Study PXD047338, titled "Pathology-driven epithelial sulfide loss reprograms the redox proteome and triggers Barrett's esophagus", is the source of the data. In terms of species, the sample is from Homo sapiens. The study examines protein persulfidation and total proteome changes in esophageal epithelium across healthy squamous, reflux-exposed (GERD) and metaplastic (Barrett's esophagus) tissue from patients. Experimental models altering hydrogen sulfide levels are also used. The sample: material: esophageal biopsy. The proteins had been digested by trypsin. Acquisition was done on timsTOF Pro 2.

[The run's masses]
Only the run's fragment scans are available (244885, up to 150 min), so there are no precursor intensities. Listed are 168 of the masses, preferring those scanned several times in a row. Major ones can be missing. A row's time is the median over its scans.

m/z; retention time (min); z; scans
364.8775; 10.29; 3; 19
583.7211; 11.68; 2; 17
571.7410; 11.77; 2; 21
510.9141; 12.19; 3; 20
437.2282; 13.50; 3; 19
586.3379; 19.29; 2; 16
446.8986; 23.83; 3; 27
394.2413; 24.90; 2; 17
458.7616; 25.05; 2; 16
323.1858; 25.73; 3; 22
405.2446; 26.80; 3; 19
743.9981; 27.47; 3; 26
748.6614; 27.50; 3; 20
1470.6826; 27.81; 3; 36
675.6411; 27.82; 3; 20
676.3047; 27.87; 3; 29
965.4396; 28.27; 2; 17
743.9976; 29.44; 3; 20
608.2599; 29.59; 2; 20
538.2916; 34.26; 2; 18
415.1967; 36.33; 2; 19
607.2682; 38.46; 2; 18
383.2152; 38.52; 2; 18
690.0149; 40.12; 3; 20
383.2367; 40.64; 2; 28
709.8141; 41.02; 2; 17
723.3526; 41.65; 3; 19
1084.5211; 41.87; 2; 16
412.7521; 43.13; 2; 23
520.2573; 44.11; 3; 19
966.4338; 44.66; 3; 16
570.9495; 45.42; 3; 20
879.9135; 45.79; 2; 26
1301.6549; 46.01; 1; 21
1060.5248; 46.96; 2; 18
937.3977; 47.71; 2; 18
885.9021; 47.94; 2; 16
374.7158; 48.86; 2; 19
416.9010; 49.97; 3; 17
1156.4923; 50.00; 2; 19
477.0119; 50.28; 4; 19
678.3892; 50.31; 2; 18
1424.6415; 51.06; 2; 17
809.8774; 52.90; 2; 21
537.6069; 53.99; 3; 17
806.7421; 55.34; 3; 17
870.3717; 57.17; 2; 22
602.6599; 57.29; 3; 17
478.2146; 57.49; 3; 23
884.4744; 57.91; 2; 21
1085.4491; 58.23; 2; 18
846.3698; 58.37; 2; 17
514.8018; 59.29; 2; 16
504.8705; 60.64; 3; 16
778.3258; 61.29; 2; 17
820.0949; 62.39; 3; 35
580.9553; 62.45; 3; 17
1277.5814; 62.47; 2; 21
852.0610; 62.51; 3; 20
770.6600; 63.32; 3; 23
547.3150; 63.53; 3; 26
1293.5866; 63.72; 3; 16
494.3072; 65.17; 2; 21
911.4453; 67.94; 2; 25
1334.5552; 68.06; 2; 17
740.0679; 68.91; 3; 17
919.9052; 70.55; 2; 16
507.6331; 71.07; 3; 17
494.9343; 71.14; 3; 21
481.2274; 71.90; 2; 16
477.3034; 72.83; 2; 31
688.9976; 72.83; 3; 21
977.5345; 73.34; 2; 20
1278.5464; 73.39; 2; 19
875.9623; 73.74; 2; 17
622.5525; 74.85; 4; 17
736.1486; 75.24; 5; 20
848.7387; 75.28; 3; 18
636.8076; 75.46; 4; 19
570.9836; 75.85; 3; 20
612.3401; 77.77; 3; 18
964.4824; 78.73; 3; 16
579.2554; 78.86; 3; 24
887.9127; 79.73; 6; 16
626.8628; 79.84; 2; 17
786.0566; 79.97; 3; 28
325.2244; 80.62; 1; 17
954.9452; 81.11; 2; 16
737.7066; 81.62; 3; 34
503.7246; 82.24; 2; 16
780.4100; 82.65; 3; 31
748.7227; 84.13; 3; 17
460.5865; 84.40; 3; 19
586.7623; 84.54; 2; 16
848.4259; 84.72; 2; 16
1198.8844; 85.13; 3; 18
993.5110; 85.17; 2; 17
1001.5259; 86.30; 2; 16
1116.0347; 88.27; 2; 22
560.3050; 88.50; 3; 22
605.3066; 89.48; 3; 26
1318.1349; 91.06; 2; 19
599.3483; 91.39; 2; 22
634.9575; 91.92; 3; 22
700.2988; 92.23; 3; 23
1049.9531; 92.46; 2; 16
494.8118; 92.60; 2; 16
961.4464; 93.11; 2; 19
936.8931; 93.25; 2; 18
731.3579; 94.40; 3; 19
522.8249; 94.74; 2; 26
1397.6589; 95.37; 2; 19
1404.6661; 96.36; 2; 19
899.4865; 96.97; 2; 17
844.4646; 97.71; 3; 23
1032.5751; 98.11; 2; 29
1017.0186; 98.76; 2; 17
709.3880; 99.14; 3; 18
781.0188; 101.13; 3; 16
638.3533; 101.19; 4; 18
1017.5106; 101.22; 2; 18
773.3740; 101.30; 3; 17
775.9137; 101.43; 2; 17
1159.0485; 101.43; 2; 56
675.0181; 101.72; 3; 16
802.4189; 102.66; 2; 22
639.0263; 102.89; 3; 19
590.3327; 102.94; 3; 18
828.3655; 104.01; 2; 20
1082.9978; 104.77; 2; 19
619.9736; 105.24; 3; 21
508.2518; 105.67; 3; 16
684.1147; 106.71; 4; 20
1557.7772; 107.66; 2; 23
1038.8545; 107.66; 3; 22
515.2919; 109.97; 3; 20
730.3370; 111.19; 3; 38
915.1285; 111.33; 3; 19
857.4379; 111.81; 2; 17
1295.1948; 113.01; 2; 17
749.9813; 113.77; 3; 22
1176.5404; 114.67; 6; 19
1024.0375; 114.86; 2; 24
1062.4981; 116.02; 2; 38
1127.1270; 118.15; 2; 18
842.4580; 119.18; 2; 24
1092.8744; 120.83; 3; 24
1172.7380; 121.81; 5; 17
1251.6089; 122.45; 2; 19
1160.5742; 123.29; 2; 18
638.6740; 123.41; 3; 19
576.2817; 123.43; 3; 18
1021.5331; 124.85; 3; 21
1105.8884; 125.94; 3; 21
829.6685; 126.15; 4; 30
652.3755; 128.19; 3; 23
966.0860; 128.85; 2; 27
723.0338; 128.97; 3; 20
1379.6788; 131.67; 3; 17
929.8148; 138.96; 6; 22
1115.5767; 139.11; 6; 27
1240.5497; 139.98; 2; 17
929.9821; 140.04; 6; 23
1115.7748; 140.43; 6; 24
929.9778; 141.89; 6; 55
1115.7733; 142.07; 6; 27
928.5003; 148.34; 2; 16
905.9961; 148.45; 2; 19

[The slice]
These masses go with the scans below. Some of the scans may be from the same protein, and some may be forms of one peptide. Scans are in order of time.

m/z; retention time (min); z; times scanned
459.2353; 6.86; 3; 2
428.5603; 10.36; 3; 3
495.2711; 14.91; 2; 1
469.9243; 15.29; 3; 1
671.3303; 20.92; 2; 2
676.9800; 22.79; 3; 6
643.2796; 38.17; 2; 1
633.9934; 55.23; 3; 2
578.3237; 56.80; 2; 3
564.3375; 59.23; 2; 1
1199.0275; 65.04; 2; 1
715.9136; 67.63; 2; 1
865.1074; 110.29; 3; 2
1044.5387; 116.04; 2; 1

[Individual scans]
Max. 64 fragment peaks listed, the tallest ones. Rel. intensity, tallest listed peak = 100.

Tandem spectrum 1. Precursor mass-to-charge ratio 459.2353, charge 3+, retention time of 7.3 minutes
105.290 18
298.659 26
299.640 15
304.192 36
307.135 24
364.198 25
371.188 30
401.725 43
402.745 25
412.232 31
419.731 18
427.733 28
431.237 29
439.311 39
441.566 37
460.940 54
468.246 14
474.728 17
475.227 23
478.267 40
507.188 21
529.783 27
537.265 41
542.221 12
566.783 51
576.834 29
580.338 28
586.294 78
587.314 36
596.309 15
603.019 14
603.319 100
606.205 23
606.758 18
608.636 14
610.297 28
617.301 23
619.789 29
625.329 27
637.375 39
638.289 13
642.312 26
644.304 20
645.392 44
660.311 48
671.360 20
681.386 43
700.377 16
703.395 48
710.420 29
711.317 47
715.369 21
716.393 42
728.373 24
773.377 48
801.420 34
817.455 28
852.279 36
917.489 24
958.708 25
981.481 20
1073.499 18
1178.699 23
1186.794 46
Annotated peaks:
- 412.232: b4
- 537.265: b10 2+
- 586.294: y5-NH3
- 596.309: b6-CH4SO
- 603.319: y5
- 610.297: y11 2+
- 642.312: b6-H2O
- 660.311: b6
- 716.393: y6
- 817.455: y7
- 1073.499: b10
Ranking: {"RPGTM(+15.99)TLQDGRK": "probable"}
Source protein: E3 ubiquitin-protein ligase SH3RF2 (SH3RF2, Q8TEC5)

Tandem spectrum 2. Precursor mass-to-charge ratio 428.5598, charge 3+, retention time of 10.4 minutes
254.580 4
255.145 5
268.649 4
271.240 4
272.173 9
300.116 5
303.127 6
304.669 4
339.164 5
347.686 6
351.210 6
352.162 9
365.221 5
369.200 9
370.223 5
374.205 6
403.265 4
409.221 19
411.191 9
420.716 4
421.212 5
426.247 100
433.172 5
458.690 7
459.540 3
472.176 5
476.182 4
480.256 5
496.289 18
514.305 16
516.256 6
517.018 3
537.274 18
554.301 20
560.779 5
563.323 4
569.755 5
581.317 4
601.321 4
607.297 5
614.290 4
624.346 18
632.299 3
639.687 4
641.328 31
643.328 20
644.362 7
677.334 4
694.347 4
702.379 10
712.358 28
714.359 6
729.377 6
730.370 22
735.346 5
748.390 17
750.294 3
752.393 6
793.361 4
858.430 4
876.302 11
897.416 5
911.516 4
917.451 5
Annotated peaks:
- 255.145: y2-NH3
- 272.173: y2
- 409.221: y4-NH3
- 420.716: b8-H2O 2+
- 421.212: b8-NH3 2+
- 426.247: y4
- 496.289: b5-H2O
- 514.305: b5
- 537.274: y5-NH3
- 554.301: y5
- 641.328: y6
- 702.379: a7
- 712.358: b7-H2O
- 730.370: b7
- 858.430: b8
Ranking: {"KLGQSESQGPPR": "probable"}
Source protein: 26S proteasome non-ATPase regulatory subunit 9 (PSMD9, O00233)

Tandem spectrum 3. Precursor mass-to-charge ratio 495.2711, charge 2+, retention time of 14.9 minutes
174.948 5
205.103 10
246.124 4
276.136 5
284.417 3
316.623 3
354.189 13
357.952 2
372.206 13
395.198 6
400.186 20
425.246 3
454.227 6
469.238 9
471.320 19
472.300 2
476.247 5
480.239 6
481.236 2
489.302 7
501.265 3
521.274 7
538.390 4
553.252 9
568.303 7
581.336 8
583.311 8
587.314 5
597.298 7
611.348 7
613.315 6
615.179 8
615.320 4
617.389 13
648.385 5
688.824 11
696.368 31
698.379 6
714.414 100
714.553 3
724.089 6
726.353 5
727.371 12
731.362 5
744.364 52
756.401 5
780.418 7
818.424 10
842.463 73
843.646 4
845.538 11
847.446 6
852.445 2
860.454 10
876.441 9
Annotated peaks:
- 276.136: b3
- 469.238: PQKD internal
- 489.302: y4
- 714.414: y6
- 726.353: b7-H2O
- 744.364: b7
- 842.463: y8
Ranking: {"FGAPQKDVK": "probable"}
Source protein: Trifunctional enzyme subunit alpha, mitochondrial (HADHA, P40939)

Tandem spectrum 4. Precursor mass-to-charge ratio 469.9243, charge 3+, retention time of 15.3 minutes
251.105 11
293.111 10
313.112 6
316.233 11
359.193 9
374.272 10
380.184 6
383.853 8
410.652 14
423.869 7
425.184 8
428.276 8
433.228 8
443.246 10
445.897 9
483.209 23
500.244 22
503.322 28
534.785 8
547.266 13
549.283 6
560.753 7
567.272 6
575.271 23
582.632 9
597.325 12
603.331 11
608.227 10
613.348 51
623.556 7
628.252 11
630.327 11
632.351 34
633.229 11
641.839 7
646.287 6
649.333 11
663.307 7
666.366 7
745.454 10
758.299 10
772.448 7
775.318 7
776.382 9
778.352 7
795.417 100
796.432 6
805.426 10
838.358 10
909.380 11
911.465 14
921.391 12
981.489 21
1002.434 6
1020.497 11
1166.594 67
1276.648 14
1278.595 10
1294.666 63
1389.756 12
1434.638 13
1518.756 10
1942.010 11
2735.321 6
Annotated peaks:
- 374.272: y3
- 380.184: b7-NH3 2+
- 503.322: y4
- 567.272: b10 2+
- 575.271: y10-NH3 2+
- 632.351: y5
- 776.382: b7
- 795.417: y6
- 981.489: y8
- 1276.648: y11-H2O
- 1294.666: y11
Ranking: {"LKGQADYEEVKK": "probable"}
Source protein: Homeobox protein cut-like 1 (CUX1, P39880)

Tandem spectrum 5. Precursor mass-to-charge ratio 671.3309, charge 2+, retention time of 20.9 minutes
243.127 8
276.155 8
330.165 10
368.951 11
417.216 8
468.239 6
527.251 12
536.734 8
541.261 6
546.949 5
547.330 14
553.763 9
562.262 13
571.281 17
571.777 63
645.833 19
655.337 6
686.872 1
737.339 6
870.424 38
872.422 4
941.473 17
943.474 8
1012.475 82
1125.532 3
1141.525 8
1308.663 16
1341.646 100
Annotated peaks:
- 276.155: y2
- 330.165: b3
- 541.261: b6-H2O
- 562.262: y10-H2O 2+
- 571.281: y10 2+
- 870.424: y7
- 941.473: y8
- 1012.475: y9
- 1141.525: y10
- 1341.646: precursor
Ranking: {"SLEAASEKYSEK": "probable"}
Source protein: Tropomyosin alpha-4 chain (TPM4, P67936)

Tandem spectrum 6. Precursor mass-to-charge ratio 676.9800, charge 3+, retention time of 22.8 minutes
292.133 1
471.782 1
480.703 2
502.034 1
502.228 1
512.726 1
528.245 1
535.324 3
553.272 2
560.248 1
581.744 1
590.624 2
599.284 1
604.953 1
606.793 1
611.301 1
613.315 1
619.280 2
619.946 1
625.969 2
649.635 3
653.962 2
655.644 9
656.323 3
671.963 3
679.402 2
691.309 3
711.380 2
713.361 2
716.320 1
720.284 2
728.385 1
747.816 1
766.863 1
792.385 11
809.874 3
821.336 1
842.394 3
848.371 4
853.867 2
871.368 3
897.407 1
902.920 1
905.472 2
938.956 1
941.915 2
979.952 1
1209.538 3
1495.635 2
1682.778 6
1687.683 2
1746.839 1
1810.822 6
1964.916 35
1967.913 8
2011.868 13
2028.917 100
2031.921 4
Annotated peaks:
- 599.284: y9 2+
- 619.280: b10 2+
- 655.644: precursor-CH4SO 3+
- 747.816: b12 2+
- 792.385: y6
- 821.336: b13 2+
- 905.472: y7
- 941.915: b15 2+
- 2028.917: precursor
Ranking: {"AMKDEEKM(+31.99)ELQEM(+15.99)QLK": "unlikely", "AMKDEEKM(+31.99)EIQEM(+15.99)QLK": "unlikely"}
The I/L forms fit the peaks equally well.
Source protein: Tropomyosin alpha-4 chain (TPM4, P67936) (or a close relative), if the peptide is right

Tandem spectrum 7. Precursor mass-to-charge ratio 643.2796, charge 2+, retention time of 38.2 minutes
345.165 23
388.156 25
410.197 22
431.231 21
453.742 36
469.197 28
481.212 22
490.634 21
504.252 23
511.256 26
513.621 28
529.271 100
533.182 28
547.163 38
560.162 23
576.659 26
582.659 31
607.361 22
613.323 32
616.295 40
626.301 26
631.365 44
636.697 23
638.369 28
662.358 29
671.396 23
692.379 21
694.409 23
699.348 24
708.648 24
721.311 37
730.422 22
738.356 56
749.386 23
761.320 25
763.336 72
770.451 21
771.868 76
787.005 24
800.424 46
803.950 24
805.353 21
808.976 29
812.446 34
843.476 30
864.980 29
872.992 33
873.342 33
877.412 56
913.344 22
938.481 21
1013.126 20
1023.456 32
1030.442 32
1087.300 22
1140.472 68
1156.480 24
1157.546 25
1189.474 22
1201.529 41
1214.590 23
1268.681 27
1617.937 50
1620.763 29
Annotated peaks:
- 511.256: y5-H2O
- 529.271: y5
- 616.295: y6
- 763.336: y7
- 1023.456: y9
Ranking: {"FDM(+15.99)LM(+15.99)SPEGAR": "probable"}
Source protein: Leucine-rich repeat-containing protein 20 (LRRC20, Q8TCA0)

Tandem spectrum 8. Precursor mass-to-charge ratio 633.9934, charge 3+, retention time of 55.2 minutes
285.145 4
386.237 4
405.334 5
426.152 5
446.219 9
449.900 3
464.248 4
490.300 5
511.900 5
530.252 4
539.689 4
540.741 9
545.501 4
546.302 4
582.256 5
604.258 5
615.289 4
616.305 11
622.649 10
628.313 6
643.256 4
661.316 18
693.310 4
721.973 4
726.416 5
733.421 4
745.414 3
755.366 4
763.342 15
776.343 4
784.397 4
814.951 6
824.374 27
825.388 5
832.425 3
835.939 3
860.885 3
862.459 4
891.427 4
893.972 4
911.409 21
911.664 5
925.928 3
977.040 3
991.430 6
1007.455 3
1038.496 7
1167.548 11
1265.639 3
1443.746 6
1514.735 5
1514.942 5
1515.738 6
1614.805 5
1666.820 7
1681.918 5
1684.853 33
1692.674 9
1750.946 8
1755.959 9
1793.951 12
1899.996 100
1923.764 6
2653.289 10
Annotated peaks:
- 386.237: b4
- 446.219: y8 2+
- 628.313: precursor-NH3 3+
- 733.421: b7
- 763.342: y7
- 862.459: b8
- 891.427: y8
- 1038.496: y9
- 1167.548: y10
- 1514.735: y13
- 1515.738: y13 M+1
- 1666.820: y15-H2O
- 1684.853: y15
Ranking: {"SKGIAYIEFKTEADAEK": "probable"}
Source protein: Nucleolin (NCL, P19338)

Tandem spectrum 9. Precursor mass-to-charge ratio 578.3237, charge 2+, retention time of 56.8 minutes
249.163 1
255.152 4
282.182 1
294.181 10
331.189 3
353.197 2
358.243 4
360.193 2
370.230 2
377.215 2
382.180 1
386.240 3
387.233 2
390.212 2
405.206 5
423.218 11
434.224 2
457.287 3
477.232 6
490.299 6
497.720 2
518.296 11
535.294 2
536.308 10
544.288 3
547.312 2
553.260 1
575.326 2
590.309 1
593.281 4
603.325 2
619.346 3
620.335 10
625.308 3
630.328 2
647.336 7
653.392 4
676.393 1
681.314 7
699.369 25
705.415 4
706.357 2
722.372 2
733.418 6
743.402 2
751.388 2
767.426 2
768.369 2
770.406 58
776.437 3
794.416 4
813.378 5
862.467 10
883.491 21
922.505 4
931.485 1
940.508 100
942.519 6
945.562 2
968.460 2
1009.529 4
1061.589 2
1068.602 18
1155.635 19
Against scan 8, this peptide measures about 744.33 Da lighter. Recurring here: that scan's b4, b7 and b8. Moved by the same mass: that scan's y10 to 423.218 (y3 here), y13 to 770.406 (y6 here), y15 to 940.508 (y8 here).
Annotated peaks:
- 294.181: y2
- 358.243: a4
- 386.240: b4
- 405.206: y3-H2O
- 423.218: y3
- 477.232: AYIE internal
- 518.296: y4-H2O
- 536.308: y4
- 553.260: YIEF internal
- 620.335: b6
- 699.369: y5
- 733.418: b7
- 770.406: y6
- 862.467: b8
- 883.491: y7
- 922.505: y8-H2O
- 940.508: y8
- 1009.529: b9
- 1068.602: y9
- 1155.635: precursor
Ranking: {"SKGIAYIEFK": "confident"}
Source protein: Nucleolin (NCL, P19338)

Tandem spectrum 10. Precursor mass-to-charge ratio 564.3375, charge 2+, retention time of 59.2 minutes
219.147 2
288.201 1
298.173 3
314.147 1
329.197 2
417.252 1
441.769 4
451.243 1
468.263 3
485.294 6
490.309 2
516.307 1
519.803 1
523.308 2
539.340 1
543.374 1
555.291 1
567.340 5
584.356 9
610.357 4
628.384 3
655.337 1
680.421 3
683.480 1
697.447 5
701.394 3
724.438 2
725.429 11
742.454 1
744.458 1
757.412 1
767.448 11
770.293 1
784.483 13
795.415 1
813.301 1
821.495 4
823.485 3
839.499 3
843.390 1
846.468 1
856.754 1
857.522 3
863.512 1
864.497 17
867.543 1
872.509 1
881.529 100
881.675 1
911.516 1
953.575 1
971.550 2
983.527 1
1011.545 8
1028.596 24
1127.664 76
Annotated peaks:
- 219.147: a2
- 288.201: y2
- 417.252: y3
- 863.512: y7-H2O
- 864.497: y7-NH3
- 881.529: y7
- 953.575: b8
- 1028.596: y8
- 1127.664: precursor
Ranking: {"VFKAHKELR": "probable"}
Source protein: E3 ubiquitin-protein ligase SH3RF2 (SH3RF2, Q8TEC5)

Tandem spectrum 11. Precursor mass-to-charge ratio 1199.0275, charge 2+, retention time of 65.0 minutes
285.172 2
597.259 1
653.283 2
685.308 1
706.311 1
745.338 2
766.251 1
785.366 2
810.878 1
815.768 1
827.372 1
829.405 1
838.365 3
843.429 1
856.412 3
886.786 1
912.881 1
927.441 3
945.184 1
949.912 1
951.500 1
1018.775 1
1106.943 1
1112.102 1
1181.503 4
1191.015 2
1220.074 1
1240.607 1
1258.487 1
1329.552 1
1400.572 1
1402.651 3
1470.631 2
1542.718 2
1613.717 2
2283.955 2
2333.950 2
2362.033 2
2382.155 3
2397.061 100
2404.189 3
Annotated peaks:
- 785.366: b10
- 856.412: b11
- 927.441: b12
- 949.912: y20 2+
- 1181.503: y11
- 1402.651: b17
- 1470.631: y14
- 1542.718: b19-H2O
- 2397.061: precursor
Ranking: {"GEAVAASGAAAAAAFGESAGQM(+15.99)SNER": "possible"}
Source protein: Protein FAM177A1 (FAM177A1, Q8N128), if the peptide is right

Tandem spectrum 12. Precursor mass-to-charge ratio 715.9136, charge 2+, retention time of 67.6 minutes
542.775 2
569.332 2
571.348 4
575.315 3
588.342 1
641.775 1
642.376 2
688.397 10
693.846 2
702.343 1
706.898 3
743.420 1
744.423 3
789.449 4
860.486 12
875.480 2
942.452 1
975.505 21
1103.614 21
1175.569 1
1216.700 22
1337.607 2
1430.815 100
Annotated peaks:
- 571.348: b5
- 575.315: y5
- 642.376: b6
- 688.397: y6
- 706.898: precursor-H2O 2+
- 743.420: b7
- 789.449: y7
- 860.486: y8
- 975.505: y9
- 1103.614: y10
- 1216.700: y11
- 1430.815: precursor
Ranking: {"TILKDATLTALDR": "confident"}
Source protein: Trifunctional enzyme subunit alpha, mitochondrial (HADHA, P40939)

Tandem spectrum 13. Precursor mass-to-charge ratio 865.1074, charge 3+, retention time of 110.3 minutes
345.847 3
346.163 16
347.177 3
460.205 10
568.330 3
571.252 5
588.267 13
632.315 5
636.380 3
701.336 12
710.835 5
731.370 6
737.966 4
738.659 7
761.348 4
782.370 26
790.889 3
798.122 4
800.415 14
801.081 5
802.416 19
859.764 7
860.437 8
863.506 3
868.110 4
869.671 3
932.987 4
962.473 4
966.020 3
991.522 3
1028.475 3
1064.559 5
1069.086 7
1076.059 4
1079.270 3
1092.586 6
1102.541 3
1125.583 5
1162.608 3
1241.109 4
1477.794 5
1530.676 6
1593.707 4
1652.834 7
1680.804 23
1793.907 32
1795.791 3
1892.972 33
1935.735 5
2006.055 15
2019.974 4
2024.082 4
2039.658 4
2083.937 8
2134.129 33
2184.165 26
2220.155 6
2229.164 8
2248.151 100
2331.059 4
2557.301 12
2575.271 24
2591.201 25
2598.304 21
Annotated peaks:
- 346.163: y3
- 460.205: y4
- 588.267: y5
- 632.315: b5
- 701.336: y6
- 710.835: b12 2+
- 731.370: b6
- 800.415: y7
- 802.416: b7
- 1125.583: b10-NH3
- 1652.834: a14
- 1680.804: b14
- 1793.907: b15
- 1892.972: b16
- 2006.055: b17
- 2134.129: b18
- 2184.165: b19-CH4SO
- 2220.155: a19
- 2248.151: b19
Ranking: {"KNEIM(+15.99)VAPDKDYFLIVIQNPTE": "probable"}
Source protein: Dynein light chain roadblock-type 1 (DYNLRB1, Q9NP97)

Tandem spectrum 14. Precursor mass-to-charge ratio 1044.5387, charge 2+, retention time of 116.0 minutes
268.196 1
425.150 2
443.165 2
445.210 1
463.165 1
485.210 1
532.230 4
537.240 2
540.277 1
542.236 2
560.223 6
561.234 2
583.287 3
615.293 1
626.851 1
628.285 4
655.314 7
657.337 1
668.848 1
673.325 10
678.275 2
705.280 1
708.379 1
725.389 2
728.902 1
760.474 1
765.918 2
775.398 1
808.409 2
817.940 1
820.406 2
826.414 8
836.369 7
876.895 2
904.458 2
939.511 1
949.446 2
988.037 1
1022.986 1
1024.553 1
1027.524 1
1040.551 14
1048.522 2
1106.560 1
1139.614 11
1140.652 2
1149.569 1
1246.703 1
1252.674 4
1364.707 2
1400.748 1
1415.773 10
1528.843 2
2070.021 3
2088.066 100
Annotated peaks:
- 532.230: a7
- 560.223: b7
- 583.287: y5
- 626.851: y12 2+
- 655.314: b8-H2O
- 673.325: b8
- 708.379: y13 2+
- 808.409: y8-H2O
- 826.414: y8
- 836.369: b9
- 939.511: y9
- 949.446: b10
- 1040.551: y10
- 1048.522: b11
- 1139.614: y11
- 1149.569: b12
- 1415.773: y13
- 1528.843: y14
- 2088.066: precursor
Ranking: {"DGSSGGVIYLVTITAAGVDHR": "probable"}
Source protein: Proteasome subunit beta type-9 (PSMB9, P28065)

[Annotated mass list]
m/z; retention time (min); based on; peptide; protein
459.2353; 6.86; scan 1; RPGTM(+15.99)TLQDGRK; SH3RF2
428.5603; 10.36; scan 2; KLGQSESQGPPR; PSMD9
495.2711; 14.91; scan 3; FGAPQKDVK; HADHA
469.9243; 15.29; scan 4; LKGQADYEEVKK; CUX1
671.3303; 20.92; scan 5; SLEAASEKYSEK; TPM4
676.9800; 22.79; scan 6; AMKDEEKM(+31.99)ELQEM(+15.99)QLK (only a guess); TPM4 (or a close relative), if the peptide is right
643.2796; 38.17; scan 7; FDM(+15.99)LM(+15.99)SPEGAR; LRRC20
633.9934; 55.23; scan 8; SKGIAYIEFKTEADAEK; NCL
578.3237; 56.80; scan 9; SKGIAYIEFK; NCL
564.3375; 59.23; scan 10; VFKAHKELR; SH3RF2
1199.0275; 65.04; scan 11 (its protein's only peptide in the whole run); GEAVAASGAAAAAAFGESAGQM(+15.99)SNER (uncertain); FAM177A1, if the peptide is right (rests on one peptide)
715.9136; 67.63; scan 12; TILKDATLTALDR; HADHA
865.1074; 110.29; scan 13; KNEIM(+15.99)VAPDKDYFLIVIQNPTE; DYNLRB1
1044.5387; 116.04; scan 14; DGSSGGVIYLVTITAAGVDHR; PSMB9

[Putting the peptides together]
- Scans 1 and 10: 2 peptides of E3 ubiquitin-protein ligase SH3RF2 (SH3RF2, Q8TEC5). These scans cover residues 40-48 and 90-101 of its 729 residues.
- Scans 3 and 12: 2 peptides of Trifunctional enzyme subunit alpha, mitochondrial (HADHA, P40939). These scans cover residues 354-362 and 387-399 of its 763 residues.
- Scans 8 and 9: 2 peptides of Nucleolin (NCL, P19338). These scans cover residues 428-444 of its 710 residues.